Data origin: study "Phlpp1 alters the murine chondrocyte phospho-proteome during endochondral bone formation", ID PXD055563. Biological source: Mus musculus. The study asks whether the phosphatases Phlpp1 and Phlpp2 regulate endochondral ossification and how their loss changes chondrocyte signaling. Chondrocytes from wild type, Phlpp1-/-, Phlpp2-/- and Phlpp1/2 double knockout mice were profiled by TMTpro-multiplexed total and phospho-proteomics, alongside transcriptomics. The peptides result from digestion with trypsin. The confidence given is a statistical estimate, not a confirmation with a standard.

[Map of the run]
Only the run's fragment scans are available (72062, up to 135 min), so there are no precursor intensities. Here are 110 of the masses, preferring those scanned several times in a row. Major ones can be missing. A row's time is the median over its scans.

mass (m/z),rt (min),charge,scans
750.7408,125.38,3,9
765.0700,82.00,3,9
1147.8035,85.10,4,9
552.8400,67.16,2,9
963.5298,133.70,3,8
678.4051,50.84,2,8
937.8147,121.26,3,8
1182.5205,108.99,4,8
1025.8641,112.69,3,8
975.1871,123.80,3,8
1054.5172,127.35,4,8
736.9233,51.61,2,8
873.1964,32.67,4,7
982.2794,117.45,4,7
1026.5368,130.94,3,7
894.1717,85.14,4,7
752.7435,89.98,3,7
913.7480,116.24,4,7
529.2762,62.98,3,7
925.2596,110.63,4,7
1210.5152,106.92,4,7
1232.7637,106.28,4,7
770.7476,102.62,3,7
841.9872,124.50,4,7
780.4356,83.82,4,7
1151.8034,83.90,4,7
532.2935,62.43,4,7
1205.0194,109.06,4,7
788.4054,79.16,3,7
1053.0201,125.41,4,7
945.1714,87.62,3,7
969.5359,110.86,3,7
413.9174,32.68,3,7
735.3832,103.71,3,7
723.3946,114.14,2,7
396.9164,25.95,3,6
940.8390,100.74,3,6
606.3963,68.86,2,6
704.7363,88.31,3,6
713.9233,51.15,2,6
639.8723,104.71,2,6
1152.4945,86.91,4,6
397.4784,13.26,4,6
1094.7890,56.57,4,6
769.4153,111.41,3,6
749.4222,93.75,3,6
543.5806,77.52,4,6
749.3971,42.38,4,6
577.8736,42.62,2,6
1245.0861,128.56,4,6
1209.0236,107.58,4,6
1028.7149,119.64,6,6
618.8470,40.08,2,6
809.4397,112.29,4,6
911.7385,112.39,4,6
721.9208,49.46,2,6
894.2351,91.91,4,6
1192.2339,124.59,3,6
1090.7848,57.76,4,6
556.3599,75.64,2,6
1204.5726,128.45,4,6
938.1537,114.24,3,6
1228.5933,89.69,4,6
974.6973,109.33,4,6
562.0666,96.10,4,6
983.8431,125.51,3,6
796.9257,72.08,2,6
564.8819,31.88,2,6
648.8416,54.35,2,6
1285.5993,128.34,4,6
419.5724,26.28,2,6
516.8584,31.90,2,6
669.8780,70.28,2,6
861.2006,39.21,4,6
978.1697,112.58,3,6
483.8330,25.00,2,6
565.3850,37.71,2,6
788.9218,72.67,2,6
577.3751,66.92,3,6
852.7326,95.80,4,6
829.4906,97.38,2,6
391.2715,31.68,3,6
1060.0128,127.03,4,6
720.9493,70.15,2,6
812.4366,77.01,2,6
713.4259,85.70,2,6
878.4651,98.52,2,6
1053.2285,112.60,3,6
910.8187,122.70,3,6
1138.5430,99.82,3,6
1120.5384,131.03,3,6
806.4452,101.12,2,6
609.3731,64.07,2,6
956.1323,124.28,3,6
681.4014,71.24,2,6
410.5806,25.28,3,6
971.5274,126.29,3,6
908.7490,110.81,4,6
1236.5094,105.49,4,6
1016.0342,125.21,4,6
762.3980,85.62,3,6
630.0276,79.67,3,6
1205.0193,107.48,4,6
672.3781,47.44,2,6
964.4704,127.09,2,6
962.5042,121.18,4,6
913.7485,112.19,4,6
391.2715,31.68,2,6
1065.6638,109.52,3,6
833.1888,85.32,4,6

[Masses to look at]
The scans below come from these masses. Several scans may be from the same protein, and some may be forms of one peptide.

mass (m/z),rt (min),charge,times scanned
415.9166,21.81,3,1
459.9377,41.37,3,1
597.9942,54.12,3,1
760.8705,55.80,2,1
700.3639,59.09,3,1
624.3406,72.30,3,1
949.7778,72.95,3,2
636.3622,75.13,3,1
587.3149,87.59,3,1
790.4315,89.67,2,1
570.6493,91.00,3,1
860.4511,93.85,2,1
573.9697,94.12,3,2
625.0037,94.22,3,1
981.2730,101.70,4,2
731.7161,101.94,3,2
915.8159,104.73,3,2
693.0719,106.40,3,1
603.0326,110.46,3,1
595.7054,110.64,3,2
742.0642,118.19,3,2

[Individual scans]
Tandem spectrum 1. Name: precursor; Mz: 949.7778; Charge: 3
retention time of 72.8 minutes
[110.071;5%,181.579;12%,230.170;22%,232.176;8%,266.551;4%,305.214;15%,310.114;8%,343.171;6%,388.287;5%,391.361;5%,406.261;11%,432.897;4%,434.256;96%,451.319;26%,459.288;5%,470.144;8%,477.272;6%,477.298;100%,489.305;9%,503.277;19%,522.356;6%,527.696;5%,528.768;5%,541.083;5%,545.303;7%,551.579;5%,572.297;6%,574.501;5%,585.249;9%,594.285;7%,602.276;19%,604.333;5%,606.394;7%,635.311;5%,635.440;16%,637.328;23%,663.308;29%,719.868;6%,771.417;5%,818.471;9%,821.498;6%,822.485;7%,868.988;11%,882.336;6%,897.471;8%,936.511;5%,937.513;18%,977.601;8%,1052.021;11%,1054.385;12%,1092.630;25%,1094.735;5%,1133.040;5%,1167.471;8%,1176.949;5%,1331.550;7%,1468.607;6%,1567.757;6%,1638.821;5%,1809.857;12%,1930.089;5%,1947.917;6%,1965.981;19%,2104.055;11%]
Peaks accounted for: {"y1": 451.319, "y2": 522.356, "y3": 635.440, "y5": 821.498, "y6": 977.601, "y6++": 489.305, "y7": 1092.630, "y8++": 604.333, "y10++": 719.868, "y11": 1567.757, "y13++": 897.471, "y15": 1965.981, "y16++": 1052.021, "b1": 434.256, "b2": 585.249, "b4": 882.336, "b6": 1054.385, "b6++": 527.696, "b7": 1167.471, "a1": 406.261, "int(HGD)": 310.114, "int(DRA)": 343.171, "int(C(+57.02)HGD)": 470.144, "imm H": 110.071, "tag ion": 305.214}
Sequences that fit:
#1 (+304.21)-EC(+47.98)C(+57.02)HGDLLEC(+57.02)ADDRADLAK(+304.21), probability 90%
From: Albumin (ALB, P02769, Bos taurus), a common contaminant

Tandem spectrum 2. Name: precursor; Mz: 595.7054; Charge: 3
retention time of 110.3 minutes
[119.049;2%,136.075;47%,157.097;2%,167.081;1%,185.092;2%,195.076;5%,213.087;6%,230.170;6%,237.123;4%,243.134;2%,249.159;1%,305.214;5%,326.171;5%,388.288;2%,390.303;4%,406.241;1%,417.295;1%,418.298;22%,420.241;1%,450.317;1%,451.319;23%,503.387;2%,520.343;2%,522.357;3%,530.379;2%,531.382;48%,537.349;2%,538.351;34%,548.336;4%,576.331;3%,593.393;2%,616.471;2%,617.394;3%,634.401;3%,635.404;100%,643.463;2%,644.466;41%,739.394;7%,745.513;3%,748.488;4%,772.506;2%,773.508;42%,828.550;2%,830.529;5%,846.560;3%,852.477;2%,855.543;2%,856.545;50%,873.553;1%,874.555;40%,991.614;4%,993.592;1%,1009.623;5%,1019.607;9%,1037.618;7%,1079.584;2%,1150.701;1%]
Peaks accounted for: {"y1": 451.319, "y2": 538.351, "y3": 635.404, "y4": 748.488, "b1": 418.298, "b2": 531.382, "b3": 644.466, "b4": 773.508, "b5": 874.555, "b6": 1037.618, "b7": 1150.701, "y2-H2O": 520.343, "y3-H2O": 617.394, "b5-H2O": 856.545, "b6-H2O": 1019.607, "a1": 390.303, "a2": 503.387, "a3": 616.471, "a4": 745.513, "a5": 846.560, "a6": 1009.623, "int(PS-CO)": 157.097, "int(PS-H2O)": 167.081, "int(PS)": 185.092, "int(LE)": 243.134, "imm Y": 136.075, "tag ion": 305.214}
Sequences that fit:
#1 (+304.21)-LLLETYLPSK(+304.21), probability 99%
From: Nucleolar protein 56 (Nop56, Q9D6Z1)
Further peaks fit a co-eluting peptide: (+304.21)-DGVYILDLAAK(+304.21), charge 3, m/z 596.03; its peaks: y2 522.357, b3 576.331, y3 593.393, b4 739.394, b5 852.477

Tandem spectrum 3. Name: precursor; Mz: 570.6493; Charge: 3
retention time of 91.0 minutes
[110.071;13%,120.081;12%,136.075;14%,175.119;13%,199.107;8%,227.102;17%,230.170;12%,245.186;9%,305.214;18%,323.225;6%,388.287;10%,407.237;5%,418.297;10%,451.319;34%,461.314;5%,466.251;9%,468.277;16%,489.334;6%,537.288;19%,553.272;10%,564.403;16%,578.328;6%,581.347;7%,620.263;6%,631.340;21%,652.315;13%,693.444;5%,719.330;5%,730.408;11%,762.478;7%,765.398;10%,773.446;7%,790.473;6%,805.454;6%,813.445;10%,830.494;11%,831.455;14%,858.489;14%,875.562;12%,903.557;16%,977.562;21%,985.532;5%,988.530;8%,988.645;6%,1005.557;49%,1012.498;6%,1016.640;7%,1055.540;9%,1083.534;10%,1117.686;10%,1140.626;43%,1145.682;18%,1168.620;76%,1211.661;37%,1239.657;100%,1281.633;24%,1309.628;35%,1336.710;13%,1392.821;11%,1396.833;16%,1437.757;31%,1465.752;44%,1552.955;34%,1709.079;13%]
Peaks accounted for: {"y1": 175.119, "y4": 466.251, "y5": 537.288, "y6": 652.315, "y7": 765.398, "b1": 468.277, "b2": 631.340, "b3": 730.408, "b4": 831.455, "b4-H2O": 813.445, "imm H": 110.071, "imm Y": 136.075, "tag ion": 305.214}
Sequences that fit:
#1 (+304.21)-YYVTIIDAPGHR as its M+1 isotope, probability 90%
From: Elongation factor 1-alpha 1 (Eef1a1, P10126)

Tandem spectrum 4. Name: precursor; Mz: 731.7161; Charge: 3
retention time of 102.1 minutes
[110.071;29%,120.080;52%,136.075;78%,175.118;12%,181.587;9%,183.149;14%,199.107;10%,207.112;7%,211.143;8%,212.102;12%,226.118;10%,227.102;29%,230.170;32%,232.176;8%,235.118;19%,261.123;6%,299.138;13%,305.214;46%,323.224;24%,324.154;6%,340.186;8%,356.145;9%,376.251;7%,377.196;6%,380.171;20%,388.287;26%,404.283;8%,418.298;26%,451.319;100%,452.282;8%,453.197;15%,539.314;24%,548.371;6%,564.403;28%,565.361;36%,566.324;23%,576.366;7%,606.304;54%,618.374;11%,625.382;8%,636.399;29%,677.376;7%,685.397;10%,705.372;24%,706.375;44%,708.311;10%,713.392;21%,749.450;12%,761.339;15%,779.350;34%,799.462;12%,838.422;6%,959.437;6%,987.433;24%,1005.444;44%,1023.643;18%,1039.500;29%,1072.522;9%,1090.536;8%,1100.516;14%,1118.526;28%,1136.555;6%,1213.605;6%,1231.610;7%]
Peaks accounted for: {"y1": 451.319, "y2": 565.361, "y3": 636.399, "y4": 799.462, "b2": 235.118, "b5": 708.311, "b6": 779.350, "b8": 1005.444, "b9": 1118.526, "b10": 1231.610, "b3-H2O": 380.171, "b6-H2O": 761.339, "b8-H2O": 987.433, "b9-H2O": 1100.516, "b10-H2O": 1213.605, "a9": 1090.536, "int(PE-CO)": 199.107, "int(PE)": 227.102, "int(PY)": 261.123, "int(PEL)": 340.186, "imm H": 110.071, "imm F": 120.080, "imm Y": 136.075, "tag ion": 305.214}
Sequences that fit:
#1 HPYFYAPELLYYANK(+304.21), probability 99%
From: Albumin (ALB, P02769, Bos taurus), a common contaminant

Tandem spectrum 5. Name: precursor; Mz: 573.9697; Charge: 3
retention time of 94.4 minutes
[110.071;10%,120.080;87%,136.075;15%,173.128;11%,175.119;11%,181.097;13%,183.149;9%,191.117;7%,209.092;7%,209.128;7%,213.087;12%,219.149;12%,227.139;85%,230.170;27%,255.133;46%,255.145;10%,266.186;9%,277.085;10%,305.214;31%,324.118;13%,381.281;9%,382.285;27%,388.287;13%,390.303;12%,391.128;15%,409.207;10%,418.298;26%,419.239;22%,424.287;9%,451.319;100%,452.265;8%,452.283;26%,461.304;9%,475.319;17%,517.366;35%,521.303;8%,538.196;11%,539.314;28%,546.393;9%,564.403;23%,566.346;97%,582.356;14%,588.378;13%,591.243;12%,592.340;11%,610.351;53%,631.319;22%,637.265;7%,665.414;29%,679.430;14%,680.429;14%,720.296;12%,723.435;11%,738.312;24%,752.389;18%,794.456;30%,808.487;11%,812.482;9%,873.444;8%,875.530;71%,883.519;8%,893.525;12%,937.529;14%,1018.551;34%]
Peaks accounted for: {"y1": 451.319, "y2": 566.346, "y3": 665.414, "y4": 812.482, "y5": 883.519, "b5": 591.243, "b6": 738.312, "b6-H2O": 720.296, "a2": 173.128, "int(M(+15.99)EN)": 391.128, "int(M(+15.99)ENF)": 538.196, "imm F": 120.080, "tag ion": 305.214}
Sequences that fit:
#1 TVM(+15.99)ENFVAFVDK(+304.21), probability 99%
From: Albumin (ALB, P02769, Bos taurus), a common contaminant

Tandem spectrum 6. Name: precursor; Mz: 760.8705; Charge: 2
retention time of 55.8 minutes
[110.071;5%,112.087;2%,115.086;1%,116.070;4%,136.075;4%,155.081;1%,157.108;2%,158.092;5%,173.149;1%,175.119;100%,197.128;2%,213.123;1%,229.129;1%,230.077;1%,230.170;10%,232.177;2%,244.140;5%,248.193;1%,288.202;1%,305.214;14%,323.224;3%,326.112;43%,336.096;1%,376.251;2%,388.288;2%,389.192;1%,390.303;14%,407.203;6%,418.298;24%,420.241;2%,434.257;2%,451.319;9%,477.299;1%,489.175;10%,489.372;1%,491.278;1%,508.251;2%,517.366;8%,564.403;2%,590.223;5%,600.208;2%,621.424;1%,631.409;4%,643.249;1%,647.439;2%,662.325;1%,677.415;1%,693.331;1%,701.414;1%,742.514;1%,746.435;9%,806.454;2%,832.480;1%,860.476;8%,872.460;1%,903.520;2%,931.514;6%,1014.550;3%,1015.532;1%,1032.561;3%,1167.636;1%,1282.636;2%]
Peaks accounted for: {"y1": 175.119, "y2": 326.112, "y3": 489.175, "y4": 590.223, "b1": 418.298, "b2": 517.366, "b3": 631.409, "b4": 746.435, "b5": 860.476, "b6": 931.514, "b7": 1032.561, "y1-H2O": 157.108, "y1-NH3": 158.092, "y5-H2O": 643.249, "b7-H2O": 1014.550, "b7-NH3": 1015.532, "a1": 390.303, "a2": 489.372, "a5": 832.480, "a6": 903.520, "int(ND)": 230.077, "imm R-NH3": 112.087, "imm Y": 136.075, "tag ion": 305.214}
Sequences that fit:
#1 (+304.21)-IVNDNATYC(+47.98)R, probability 90%
From: Nucleolar protein 56 (Nop56, Q9D6Z1)

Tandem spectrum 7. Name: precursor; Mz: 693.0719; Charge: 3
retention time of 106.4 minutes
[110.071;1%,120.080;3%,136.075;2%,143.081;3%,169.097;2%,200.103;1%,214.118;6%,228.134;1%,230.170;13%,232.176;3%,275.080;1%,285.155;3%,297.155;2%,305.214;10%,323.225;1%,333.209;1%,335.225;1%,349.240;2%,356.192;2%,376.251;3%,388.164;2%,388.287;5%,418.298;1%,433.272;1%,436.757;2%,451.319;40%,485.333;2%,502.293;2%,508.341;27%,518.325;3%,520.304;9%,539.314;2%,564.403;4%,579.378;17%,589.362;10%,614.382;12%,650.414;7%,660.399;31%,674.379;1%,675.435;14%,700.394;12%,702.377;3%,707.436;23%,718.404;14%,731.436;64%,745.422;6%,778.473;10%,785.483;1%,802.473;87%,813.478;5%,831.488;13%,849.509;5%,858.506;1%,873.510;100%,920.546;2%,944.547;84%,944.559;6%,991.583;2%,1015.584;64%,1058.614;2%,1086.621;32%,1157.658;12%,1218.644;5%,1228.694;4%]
Peaks accounted for: {"y1": 451.319, "y2": 508.341, "y3": 579.378, "y4": 650.414, "y5": 707.436, "y6": 778.473, "y7": 849.509, "y8": 920.546, "y9": 991.583, "b1": 376.251, "b3": 518.325, "b4": 589.362, "b5": 660.399, "b6": 731.436, "b7": 802.473, "b8": 873.510, "b9": 944.547, "b10": 1015.584, "b11": 1086.621, "b12": 1157.658, "b13": 1228.694, "int(AA)": 143.081, "int(AAG)": 200.103, "int(AAA)": 214.118, "int(AAAA)": 285.155, "tag ion": 305.214}
Sequences that fit:
#1 (+304.21)-AAAAAAAAAAAAAAAGAAGK(+304.21), probability 99%
From: Solute carrier family 12 member 2 (Slc12a2, P55012)
Further peaks fit a co-eluting peptide: (+304.21)-AGSPTLLNC(+57.02)LMYK(+304.21), charge 3, m/z 692.72; its peaks: b2 433.272, b3 520.304, y2 614.382, b5 718.404, y3 745.422, b6 831.488, y4 858.506, b8 1058.614, b9 1218.644

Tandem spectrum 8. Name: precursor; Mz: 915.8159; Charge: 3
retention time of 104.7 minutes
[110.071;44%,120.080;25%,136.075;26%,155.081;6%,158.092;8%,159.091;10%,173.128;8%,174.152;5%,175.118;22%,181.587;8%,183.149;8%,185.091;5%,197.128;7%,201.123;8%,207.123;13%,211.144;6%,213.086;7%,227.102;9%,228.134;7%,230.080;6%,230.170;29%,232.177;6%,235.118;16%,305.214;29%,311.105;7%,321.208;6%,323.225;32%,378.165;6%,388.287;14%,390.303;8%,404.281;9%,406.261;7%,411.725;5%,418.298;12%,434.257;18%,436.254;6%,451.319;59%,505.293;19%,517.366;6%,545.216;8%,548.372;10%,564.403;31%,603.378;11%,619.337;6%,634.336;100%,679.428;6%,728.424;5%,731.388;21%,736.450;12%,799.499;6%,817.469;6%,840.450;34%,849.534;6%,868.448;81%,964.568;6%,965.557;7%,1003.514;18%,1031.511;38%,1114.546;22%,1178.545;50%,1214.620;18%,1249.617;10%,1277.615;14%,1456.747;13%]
Peaks accounted for: {"y1": 451.319, "y2": 564.403, "y3": 679.428, "y4": 736.450, "y5": 849.534, "y6": 964.568, "b1": 434.257, "b2": 505.293, "b3": 634.336, "b4": 731.388, "b5": 868.448, "b6": 1031.511, "b7": 1178.545, "b8": 1277.615, "b7-CH4SO": 1114.546, "a1": 406.261, "a5": 840.450, "a6": 1003.514, "a8": 1249.617, "int(PH-CO)": 207.123, "int(EP)": 227.102, "int(PH)": 235.118, "int(YM(+15.99))": 311.105, "int(YVD)": 378.165, "int(PHYM(+15.99))": 545.216, "imm H": 110.071, "imm Y": 136.075, "tag ion": 305.214}
Sequences that fit:
#1 (+304.21)-EAEPHYM(+15.99)VLEYVDLGDLK(+304.21), probability 99%
From: Inactive tyrosine-protein kinase 7 (Ptk7, Q8BKG3)

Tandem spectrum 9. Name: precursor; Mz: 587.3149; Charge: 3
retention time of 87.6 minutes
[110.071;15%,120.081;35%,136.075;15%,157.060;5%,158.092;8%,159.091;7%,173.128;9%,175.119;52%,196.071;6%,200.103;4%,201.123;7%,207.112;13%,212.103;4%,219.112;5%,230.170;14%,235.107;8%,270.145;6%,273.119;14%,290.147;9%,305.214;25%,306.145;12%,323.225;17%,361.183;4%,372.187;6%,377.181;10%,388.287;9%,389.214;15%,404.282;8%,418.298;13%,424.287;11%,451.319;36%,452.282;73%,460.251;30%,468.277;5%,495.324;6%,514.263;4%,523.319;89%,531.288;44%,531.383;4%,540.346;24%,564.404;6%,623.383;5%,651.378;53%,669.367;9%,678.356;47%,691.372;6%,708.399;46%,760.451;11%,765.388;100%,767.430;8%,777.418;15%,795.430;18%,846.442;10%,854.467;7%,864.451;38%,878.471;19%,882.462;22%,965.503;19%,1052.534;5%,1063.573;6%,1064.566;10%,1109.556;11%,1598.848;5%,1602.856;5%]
Peaks accounted for: {"y1": 175.119, "y2": 290.147, "y3": 389.214, "y4": 460.251, "y5": 531.288, "y6": 678.356, "y7": 765.388, "y8": 878.471, "y9": 965.503, "y10": 1052.534, "y11": 1109.556, "b1": 452.282, "b2": 523.319, "b3": 651.378, "b4": 708.399, "b5": 795.430, "b6": 882.462, "y1-NH3": 158.092, "y2-NH3": 273.119, "y3-NH3": 372.187, "y5-NH3": 514.263, "b4-NH3": 691.372, "b5-H2O": 777.418, "b6-H2O": 864.451, "b8-H2O": 1064.566, "a1": 424.287, "a2": 495.324, "a3": 623.383, "a5": 767.430, "a6": 854.467, "int(SL-CO)": 173.128, "int(AQ)": 200.103, "int(SL)": 201.123, "int(SF-CO)": 207.112, "int(FA)": 219.112, "int(SF)": 235.107, "int(SFA)": 306.145, "int(SFAA)": 377.181, "imm F": 120.081, "tag ion": 305.214}
Sequences that fit:
#1 (+304.21)-FAQGSSLSFAAVDR, probability 99%
From: Inactive tyrosine-protein kinase 7 (Ptk7, Q8BKG3)

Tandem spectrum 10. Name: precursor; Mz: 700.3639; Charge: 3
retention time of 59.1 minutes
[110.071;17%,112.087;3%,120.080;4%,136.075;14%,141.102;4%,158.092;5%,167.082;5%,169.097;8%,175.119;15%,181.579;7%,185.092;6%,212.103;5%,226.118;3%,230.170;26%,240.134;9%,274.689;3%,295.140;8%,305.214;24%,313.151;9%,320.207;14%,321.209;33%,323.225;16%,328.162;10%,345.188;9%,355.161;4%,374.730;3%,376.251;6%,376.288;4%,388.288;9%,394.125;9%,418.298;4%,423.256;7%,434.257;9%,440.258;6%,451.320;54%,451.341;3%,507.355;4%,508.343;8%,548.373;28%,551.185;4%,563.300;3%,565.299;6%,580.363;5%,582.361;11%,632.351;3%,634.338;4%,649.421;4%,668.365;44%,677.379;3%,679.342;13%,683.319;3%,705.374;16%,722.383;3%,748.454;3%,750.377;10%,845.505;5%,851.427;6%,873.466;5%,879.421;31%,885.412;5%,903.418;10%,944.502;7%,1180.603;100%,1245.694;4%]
Peaks accounted for: {"y1": 451.320, "y2": 548.373, "y2++": 274.689, "y3": 649.421, "b1": 434.257, "b2": 565.299, "b3": 679.342, "b4": 750.377, "b5": 879.421, "a4": 722.383, "a5": 851.427, "int(PSQ-H2O)": 295.140, "int(PSQ)": 313.151, "tag ion": 305.214}
Sequences that fit:
#1 (+304.21)-EMNAEPSQMQTPK(+304.21), probability 99%
From: Partitioning defective 3 homolog (Pard3, Q99NH2)

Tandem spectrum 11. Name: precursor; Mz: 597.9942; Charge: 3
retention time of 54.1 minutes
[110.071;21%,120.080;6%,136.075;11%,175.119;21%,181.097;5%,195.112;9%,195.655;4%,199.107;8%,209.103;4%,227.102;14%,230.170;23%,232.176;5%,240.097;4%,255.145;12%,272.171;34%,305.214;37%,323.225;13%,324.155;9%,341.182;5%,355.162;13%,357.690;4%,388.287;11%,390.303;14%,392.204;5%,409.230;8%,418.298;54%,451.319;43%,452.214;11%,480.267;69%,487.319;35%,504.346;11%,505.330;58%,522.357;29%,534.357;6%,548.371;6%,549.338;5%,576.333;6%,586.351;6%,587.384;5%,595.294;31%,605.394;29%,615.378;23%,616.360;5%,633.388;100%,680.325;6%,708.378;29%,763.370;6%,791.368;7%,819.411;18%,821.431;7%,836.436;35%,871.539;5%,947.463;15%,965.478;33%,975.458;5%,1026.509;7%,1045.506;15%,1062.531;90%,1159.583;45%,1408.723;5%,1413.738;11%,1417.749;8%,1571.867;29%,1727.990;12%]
Peaks accounted for: {"y1": 175.119, "y2": 272.171, "y3": 409.230, "y4": 480.267, "y5": 595.294, "y6": 708.378, "y7": 836.436, "y8": 965.478, "y9": 1062.531, "y10": 1159.583, "b1": 418.298, "b2": 505.330, "b3": 633.388, "y2-NH3": 255.145, "y3-NH3": 392.204, "y7-NH3": 819.411, "y8-H2O": 947.463, "y9-NH3": 1045.506, "b2-H2O": 487.319, "b3-H2O": 615.378, "b3-NH3": 616.360, "a1": 390.303, "a3": 605.394, "int(PP)": 195.112, "int(PE-CO)": 199.107, "int(AH)": 209.103, "int(PE)": 227.102, "int(PPE)": 324.155, "int(PEQ)": 355.162, "int(QPPE)": 452.214, "int(PPEQLD)": 680.325, "imm H": 110.071, "tag ion": 305.214}
Sequences that fit:
#1 (+304.21)-LSQPPEQLDAHPR, probability 99%
From: Partitioning defective 3 homolog (Pard3, Q99NH2)

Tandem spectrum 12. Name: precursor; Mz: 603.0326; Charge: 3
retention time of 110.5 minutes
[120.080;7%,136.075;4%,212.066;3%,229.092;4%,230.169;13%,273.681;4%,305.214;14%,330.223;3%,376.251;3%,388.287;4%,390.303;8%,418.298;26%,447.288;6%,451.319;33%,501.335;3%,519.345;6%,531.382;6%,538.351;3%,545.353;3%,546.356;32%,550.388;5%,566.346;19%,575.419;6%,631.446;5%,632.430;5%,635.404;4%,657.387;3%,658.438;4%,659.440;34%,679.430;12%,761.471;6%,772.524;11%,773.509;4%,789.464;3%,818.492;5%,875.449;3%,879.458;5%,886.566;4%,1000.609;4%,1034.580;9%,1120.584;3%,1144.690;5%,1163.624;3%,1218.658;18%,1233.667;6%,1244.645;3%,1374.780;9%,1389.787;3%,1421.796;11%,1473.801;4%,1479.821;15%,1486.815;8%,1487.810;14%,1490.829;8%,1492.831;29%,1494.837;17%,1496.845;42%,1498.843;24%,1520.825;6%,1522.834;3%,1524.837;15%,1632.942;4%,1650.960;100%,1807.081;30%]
Peaks accounted for: none
Sequences that fit: unassigned

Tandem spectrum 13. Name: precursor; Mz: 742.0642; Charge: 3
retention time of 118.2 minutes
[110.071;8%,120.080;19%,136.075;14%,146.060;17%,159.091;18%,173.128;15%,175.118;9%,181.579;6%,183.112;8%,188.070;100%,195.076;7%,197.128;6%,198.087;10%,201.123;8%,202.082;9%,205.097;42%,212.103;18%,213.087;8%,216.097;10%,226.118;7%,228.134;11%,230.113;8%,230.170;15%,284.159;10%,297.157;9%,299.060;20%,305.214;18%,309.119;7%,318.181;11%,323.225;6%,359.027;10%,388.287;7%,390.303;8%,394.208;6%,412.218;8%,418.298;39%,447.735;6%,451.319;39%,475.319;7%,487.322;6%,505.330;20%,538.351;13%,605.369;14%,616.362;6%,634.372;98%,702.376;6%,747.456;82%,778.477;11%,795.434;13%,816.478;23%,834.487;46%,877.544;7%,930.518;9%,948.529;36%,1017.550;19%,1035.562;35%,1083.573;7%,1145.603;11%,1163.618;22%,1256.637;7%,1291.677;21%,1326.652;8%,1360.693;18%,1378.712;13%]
Peaks accounted for: {"y1": 205.097, "y2": 318.181, "b1": 418.298, "b2": 505.330, "b3": 634.372, "b4": 747.456, "b5": 834.487, "b6": 948.529, "b7": 1035.562, "b8": 1163.618, "b9": 1291.677, "b10": 1378.712, "b2-H2O": 487.322, "b3-H2O": 616.362, "b5-H2O": 816.478, "b6-H2O": 930.518, "b7-H2O": 1017.550, "b8-H2O": 1145.603, "b10-H2O": 1360.693, "a1": 390.303, "int(LS-CO)": 173.128, "int(LS-H2O)": 183.112, "int(SQ-H2O)": 198.087, "int(LS)": 201.123, "int(SN)": 202.082, "int(QT-H2O)": 212.103, "int(SQ)": 216.097, "int(VQ)": 228.134, "int(QT)": 230.113, "imm W": 159.091, "tag ion": 305.214}
Sequences that fit:
#1 (+304.21)-LSELSNSQQSVQTLSLW, probability 99%
From: Regulation of nuclear pre-mRNA domain-containing protein 1B (Rprd1b, Q9CSU0) (or a close relative)

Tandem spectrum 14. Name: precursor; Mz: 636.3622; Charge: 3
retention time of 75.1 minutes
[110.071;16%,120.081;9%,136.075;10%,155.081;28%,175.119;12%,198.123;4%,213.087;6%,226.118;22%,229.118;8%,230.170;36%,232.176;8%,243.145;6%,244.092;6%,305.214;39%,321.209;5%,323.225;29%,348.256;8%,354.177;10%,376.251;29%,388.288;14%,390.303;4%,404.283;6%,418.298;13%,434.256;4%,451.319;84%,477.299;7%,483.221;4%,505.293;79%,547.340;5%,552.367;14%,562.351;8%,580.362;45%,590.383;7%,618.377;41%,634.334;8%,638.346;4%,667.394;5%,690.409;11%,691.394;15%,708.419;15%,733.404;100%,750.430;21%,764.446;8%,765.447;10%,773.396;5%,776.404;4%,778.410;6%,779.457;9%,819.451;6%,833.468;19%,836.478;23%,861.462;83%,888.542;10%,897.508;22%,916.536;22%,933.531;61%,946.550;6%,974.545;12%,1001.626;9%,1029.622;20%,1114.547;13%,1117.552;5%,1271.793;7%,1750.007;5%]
Peaks accounted for: {"y1": 451.319, "y2": 580.362, "y3": 708.419, "y4": 779.457, "y5": 836.478, "y6": 933.531, "b1": 376.251, "b2": 505.293, "b3": 618.377, "b4": 733.404, "b5": 861.462, "b6": 974.545, "y2-H2O": 562.351, "y3-H2O": 690.409, "y3-NH3": 691.394, "y5-NH3": 819.451, "a1": 348.256, "a2": 477.299, "a3": 590.383, "a5": 833.468, "a6": 946.550, "int(PG)": 155.081, "int(PGA)": 226.118, "int(LD)": 229.118, "int(DQ)": 244.092, "int(PGAQ)": 354.177, "int(PGAQE)": 483.221, "tag ion": 305.214}
Sequences that fit:
#1 (+304.21)-AELDQLPGAQEK(+304.21), probability 99%
From: Broad substrate specificity ATP-binding cassette transporter ABCG2 (Abcg2, Q7TMS5)

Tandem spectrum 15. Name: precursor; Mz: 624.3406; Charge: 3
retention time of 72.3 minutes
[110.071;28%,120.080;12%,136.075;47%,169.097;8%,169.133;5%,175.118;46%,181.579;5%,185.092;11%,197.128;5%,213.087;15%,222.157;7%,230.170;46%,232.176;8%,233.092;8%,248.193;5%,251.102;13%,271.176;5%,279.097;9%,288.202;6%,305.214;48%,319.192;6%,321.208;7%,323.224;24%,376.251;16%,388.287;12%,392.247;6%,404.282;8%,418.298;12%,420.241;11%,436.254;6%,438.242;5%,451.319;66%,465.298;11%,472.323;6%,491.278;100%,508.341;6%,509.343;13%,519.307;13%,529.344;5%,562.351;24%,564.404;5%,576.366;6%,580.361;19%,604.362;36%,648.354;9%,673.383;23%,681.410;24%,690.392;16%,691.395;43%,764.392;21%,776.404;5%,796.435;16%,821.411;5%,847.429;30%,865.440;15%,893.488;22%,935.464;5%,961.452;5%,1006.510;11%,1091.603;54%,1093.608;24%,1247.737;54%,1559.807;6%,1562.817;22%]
Peaks accounted for: {"y1": 451.319, "y2": 580.361, "y3": 681.410, "y4": 796.435, "y5": 893.488, "b1": 376.251, "b2": 491.278, "b3": 604.362, "b4": 764.392, "b5": 865.440, "y2-H2O": 562.351, "y5-H2O++": 438.242, "b5-H2O": 847.429, "a3": 576.366, "tag ion": 305.214}
Sequences that fit:
#1 (+304.21)-ADIC(+57.02)TLPDTEK(+304.21), probability 99%
From: Albumin (ALB, P02769, Bos taurus), a common contaminant

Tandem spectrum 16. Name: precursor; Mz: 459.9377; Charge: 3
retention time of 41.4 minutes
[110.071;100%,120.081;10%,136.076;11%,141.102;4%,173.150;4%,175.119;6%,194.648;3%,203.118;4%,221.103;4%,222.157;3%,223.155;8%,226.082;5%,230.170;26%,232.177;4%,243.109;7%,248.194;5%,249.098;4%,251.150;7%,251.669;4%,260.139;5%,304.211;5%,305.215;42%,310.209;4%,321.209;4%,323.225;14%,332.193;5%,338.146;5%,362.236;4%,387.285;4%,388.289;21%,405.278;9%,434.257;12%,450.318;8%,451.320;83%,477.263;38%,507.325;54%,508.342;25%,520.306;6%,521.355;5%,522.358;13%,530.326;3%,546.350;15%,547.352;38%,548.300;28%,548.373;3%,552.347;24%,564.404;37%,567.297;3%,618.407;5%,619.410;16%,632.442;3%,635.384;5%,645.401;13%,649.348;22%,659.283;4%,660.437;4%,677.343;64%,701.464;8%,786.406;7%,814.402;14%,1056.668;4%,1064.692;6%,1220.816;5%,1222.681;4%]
Peaks accounted for: {"y1": 451.320, "y2": 564.404, "y3": 701.464, "b1": 362.236, "b2": 477.263, "b3": 548.300, "b4": 677.343, "b5": 814.402, "a3": 520.306, "a4": 649.348, "a5": 786.406, "int(HL-CO)": 223.155, "int(HL)": 251.150, "int(AEH)": 338.146, "imm H": 110.071, "tag ion": 305.215}
Sequences that fit:
#1 (+304.21)-GDAEHLK(+304.21), probability 99%
From: Testis-expressed protein 10 (Tex10, Q3URQ0)

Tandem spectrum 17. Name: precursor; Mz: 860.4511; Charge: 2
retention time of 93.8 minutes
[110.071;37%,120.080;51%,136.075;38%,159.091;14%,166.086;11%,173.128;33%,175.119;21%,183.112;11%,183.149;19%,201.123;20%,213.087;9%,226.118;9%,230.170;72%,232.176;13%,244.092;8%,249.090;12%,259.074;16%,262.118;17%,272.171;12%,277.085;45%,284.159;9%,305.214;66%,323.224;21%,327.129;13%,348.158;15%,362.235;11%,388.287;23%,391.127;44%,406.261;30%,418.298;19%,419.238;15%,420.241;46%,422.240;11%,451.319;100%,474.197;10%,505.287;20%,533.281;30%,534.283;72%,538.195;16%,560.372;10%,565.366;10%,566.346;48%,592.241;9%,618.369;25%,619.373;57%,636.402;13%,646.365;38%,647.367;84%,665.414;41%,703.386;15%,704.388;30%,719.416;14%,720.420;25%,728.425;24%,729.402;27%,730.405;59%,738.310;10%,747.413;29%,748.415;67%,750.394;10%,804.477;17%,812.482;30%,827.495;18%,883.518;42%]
Same neutral mass as scan 5, in a different charge state. Recurring here: scan 5's b6, y1, y2, y3, y4 and y5.
Peaks accounted for: {"y1": 451.319, "y2": 566.346, "y3": 665.414, "y4": 812.482, "y5": 883.518, "b2": 201.123, "b3": 348.158, "b6": 738.310, "b2-H2O": 183.112, "b3-CH4SO": 284.159, "a2": 173.128, "int(M(+15.99)EN)": 391.127, "int(M(+15.99)ENF)": 538.195, "imm F": 120.080, "tag ion": 305.214}
Sequences that fit:
#1 TVM(+15.99)ENFVAFVDK(+304.21), probability 99%
From: Albumin (ALB, P02769, Bos taurus), a common contaminant

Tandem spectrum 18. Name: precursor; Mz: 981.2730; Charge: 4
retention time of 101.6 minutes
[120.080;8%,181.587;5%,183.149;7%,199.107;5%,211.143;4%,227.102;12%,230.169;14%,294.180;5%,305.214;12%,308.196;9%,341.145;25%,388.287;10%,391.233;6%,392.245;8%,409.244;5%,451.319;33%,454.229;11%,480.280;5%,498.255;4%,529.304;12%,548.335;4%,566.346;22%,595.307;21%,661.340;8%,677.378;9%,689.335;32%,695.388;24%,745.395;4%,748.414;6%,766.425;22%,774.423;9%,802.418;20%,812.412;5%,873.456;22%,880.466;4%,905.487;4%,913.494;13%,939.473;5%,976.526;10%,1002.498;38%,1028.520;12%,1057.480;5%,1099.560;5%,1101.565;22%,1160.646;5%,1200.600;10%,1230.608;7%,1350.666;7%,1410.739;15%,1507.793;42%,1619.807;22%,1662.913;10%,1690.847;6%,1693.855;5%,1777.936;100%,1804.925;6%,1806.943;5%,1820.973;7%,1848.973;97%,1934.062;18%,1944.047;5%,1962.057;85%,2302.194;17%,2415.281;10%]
Peaks accounted for: {"y1": 451.319, "y2": 566.346, "y3": 695.388, "y4": 766.425, "y5": 913.494, "y6": 1028.520, "y7": 1099.560, "y8": 1200.600, "y10": 1410.739, "y11": 1507.793, "b1": 392.245, "b2": 529.304, "b3": 689.335, "b4": 802.418, "b5": 873.456, "b6": 1002.498, "b7": 1101.565, "b8": 1230.608, "b9": 1662.913, "b10": 1777.936, "b11": 1848.973, "b12": 1962.057, "b15": 2302.194, "b16": 2415.281, "y2-H2O": 548.335, "y3-H2O": 677.378, "y4-H2O": 748.414, "y11-H2O++": 745.395, "b10-H2O++": 880.466, "b12-H2O": 1944.047, "a3": 661.340, "a4": 774.423, "a11": 1820.973, "a12": 1934.062, "int(IP-CO)": 183.149, "int(PE-CO)": 199.107, "int(IP)": 211.143, "int(PE)": 227.102, "int(LPP)": 308.196, "int(PEN)": 341.145, "int(PPLT)": 409.244, "int(IPEN)": 454.229, "int(PPLTA)": 480.280, "int(PLTAD)": 498.255, "int(PPLTAD)": 595.307, "imm F": 120.080, "tag ion": 305.214}
Sequences that fit:
#1 (+304.21)-SHC(+57.02)IAEVEK(+304.21)DAIPENLPPLTADFAEDK(+304.21), probability 99%
From: Albumin (ALB, P02769, Bos taurus), a common contaminant

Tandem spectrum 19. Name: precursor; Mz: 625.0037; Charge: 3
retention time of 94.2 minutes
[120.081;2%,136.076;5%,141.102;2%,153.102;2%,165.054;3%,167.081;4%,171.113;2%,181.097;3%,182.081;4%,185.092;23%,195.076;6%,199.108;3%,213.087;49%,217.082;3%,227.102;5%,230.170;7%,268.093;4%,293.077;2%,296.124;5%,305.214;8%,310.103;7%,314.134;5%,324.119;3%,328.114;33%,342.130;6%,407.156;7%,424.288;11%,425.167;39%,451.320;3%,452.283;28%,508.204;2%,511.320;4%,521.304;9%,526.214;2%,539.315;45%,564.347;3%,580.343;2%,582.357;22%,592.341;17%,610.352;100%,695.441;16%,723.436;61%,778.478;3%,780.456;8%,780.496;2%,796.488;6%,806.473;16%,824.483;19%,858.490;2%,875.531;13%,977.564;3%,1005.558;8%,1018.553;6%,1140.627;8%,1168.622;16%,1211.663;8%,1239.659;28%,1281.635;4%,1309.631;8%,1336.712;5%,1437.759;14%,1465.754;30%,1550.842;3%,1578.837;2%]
Peaks accounted for: {"y1": 182.081, "b4": 858.490, "b5": 1005.558, "b6": 1168.622, "b7": 1239.659, "b8": 1336.712, "b9": 1465.754, "b10": 1578.837, "a5": 977.564, "a6": 1140.627, "a7": 1211.663, "a9": 1437.759, "a10": 1550.842, "imm F": 120.081, "imm Y": 136.076, "tag ion": 305.214}
Sequences that fit:
#1 (+304.21)-RHPYFYAPELLY, probability 99%
From: Albumin (ALB, P02769, Bos taurus), a common contaminant

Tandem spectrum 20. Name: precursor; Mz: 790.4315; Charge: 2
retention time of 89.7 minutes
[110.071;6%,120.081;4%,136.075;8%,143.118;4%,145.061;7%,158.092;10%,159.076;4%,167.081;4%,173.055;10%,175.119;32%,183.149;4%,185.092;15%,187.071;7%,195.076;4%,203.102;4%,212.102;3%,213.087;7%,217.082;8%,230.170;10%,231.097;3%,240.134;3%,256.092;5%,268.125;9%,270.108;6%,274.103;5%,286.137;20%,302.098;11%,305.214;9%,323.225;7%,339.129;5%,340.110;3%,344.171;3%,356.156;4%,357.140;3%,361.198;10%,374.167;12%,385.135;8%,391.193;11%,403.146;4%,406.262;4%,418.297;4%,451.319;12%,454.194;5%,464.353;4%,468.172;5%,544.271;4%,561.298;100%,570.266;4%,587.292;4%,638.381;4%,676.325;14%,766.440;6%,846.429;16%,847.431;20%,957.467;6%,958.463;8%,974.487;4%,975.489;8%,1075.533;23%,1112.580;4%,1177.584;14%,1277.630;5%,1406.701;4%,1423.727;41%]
Peaks accounted for: {"y1": 175.119, "y2": 361.198, "y4": 587.292, "y9": 1112.580, "b3": 638.381, "b4": 766.440, "y1-NH3": 158.092, "y2-NH3": 344.171, "y4-NH3": 570.266, "imm Y": 136.075, "tag ion": 305.214}
Sequences that fit:
#1 (+304.21)-YGLQLNPEWR, probability 90%
From: PIH1 domain-containing protein 1 (Pih1d1, Q9CQJ2)

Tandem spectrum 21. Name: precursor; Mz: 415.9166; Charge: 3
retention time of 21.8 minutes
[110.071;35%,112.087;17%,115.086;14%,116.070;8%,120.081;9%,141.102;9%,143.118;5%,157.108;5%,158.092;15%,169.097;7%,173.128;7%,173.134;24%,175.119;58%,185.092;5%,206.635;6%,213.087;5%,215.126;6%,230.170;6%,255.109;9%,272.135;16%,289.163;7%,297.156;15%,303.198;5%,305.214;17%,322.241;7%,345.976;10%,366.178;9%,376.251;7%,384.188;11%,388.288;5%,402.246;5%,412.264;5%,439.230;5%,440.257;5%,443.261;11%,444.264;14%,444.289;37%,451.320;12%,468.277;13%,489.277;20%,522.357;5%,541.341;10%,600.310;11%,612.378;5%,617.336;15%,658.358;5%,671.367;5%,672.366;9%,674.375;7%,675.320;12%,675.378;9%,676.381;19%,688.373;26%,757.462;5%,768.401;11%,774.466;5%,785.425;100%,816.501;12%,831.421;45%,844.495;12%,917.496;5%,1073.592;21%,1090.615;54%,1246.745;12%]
Peaks accounted for: {"y1": 175.119, "y2": 289.163, "y3": 402.246, "y4": 489.277, "y5": 617.336, "y6": 688.373, "y7": 785.425, "b4": 757.462, "b5": 844.495, "y1-H2O": 157.108, "y1-NH3": 158.092, "y2-NH3": 272.135, "y5-NH3": 600.310, "y7-NH3": 768.401, "b2-NH3": 541.341, "b3-NH3": 612.378, "a5": 816.501, "int(PAQ)": 297.156, "int(PAQS)": 384.188, "imm R-NH3": 112.087, "tag ion": 305.214}
Sequences that fit:
#1 (+304.21)-RPAQSINR, probability 99%
From: THO complex subunit 4 (Alyref, O08583)

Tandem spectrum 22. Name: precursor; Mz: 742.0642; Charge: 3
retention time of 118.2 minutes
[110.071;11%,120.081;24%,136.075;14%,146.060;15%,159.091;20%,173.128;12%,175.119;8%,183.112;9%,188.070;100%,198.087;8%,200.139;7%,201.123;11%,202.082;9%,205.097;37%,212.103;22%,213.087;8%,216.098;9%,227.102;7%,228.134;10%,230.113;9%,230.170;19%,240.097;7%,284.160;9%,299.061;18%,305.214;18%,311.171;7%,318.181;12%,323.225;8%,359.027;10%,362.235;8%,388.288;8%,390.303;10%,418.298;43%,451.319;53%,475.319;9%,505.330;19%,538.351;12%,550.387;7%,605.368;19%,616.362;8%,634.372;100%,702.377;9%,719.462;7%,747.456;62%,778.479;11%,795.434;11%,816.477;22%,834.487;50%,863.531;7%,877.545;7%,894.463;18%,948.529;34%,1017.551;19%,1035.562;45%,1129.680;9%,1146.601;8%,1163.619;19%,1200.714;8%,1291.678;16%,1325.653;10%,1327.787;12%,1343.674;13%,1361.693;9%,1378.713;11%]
Same precursor as scan 13 and at about the same time. The peaks in common include scan 13's b5, b6, b7, b8, b9, b10, y1 and y2.
Peaks accounted for: {"y1": 205.097, "y2": 318.181, "b1": 418.298, "b2": 505.330, "b3": 634.372, "b4": 747.456, "b5": 834.487, "b6": 948.529, "b7": 1035.562, "b8": 1163.619, "b9": 1291.678, "b10": 1378.713, "b3-H2O": 616.362, "b5-H2O": 816.477, "b7-H2O": 1017.551, "b8-NH3": 1146.601, "b10-NH3": 1361.693, "a1": 390.303, "a4": 719.462, "int(LS-CO)": 173.128, "int(LS-H2O)": 183.112, "int(SQ-H2O)": 198.087, "int(VQ-CO)": 200.139, "int(LS)": 201.123, "int(SN)": 202.082, "int(QT-H2O)": 212.103, "int(SQ)": 216.098, "int(VQ)": 228.134, "int(QT)": 230.113, "imm W": 159.091, "tag ion": 305.214}
Sequences that fit:
#1 (+304.21)-LSELSNSQQSVQTLSLW, probability 99%
From: Regulation of nuclear pre-mRNA domain-containing protein 1B (Rprd1b, Q9CSU0) (or a close relative)

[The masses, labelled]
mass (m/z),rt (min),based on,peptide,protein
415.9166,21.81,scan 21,(+304.21)-RPAQSINR,Alyref
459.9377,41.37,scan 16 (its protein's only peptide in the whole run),(+304.21)-GDAEHLK(+304.21),Tex10 (rests on one peptide)
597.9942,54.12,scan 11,(+304.21)-LSQPPEQLDAHPR,Pard3
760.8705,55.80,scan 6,(+304.21)-IVNDNATYC(+47.98)R,Nop56
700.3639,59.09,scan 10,(+304.21)-EMNAEPSQMQTPK(+304.21),Pard3
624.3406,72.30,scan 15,(+304.21)-ADIC(+57.02)TLPDTEK(+304.21),"ALB of Bos taurus, a contaminant"
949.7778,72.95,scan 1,(+304.21)-EC(+47.98)C(+57.02)HGDLLEC(+57.02)ADDRADLAK(+304.21),"ALB of Bos taurus, a contaminant"
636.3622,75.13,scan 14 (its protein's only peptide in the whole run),(+304.21)-AELDQLPGAQEK(+304.21),Abcg2 (rests on one peptide)
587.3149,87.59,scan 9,(+304.21)-FAQGSSLSFAAVDR,Ptk7
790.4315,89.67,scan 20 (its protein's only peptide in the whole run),(+304.21)-YGLQLNPEWR,Pih1d1 (rests on one peptide)
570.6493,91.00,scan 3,(+304.21)-YYVTIIDAPGHR as its M+1 isotope,Eef1a1
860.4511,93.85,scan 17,TVM(+15.99)ENFVAFVDK(+304.21),"ALB of Bos taurus, a contaminant"
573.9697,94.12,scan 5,TVM(+15.99)ENFVAFVDK(+304.21),"ALB of Bos taurus, a contaminant"
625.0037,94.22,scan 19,(+304.21)-RHPYFYAPELLY,"ALB of Bos taurus, a contaminant"
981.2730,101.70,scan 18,(+304.21)-SHC(+57.02)IAEVEK(+304.21)DAIPENLPPLTADFAEDK(+304.21),"ALB of Bos taurus, a contaminant"
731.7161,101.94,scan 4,HPYFYAPELLYYANK(+304.21),"ALB of Bos taurus, a contaminant"
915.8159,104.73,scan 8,(+304.21)-EAEPHYM(+15.99)VLEYVDLGDLK(+304.21),Ptk7
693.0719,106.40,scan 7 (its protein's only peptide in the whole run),(+304.21)-AAAAAAAAAAAAAAAGAAGK(+304.21),Slc12a2 (rests on one peptide)
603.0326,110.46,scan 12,not assigned,-
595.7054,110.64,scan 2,(+304.21)-LLLETYLPSK(+304.21),Nop56
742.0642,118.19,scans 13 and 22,(+304.21)-LSELSNSQQSVQTLSLW,Rprd1b (or a close relative)

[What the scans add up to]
- Scans 1, 4, 5, 15, 17, 18 and 19: 6 peptides of Albumin (ALB, P02769, Bos taurus), a common contaminant. These scans cover residues 168-183, 267-285, 310-336, 534-544 and 569-580 of its 607 residues.
- Scans 2 and 6: 2 peptides of Nucleolar protein 56 (Nop56, Q9D6Z1). These scans cover residues 78-87 and 203-212 of its 580 residues.
- Scans 8 and 9: 2 peptides of Inactive tyrosine-protein kinase 7 (Ptk7, Q8BKG3). These scans cover residues 71-84 and 859-876 of its 1062 residues.
- Scans 10 and 11: 2 peptides of Partitioning defective 3 homolog (Pard3, Q99NH2). These scans cover residues 408-420 and 555-567 of its 1333 residues.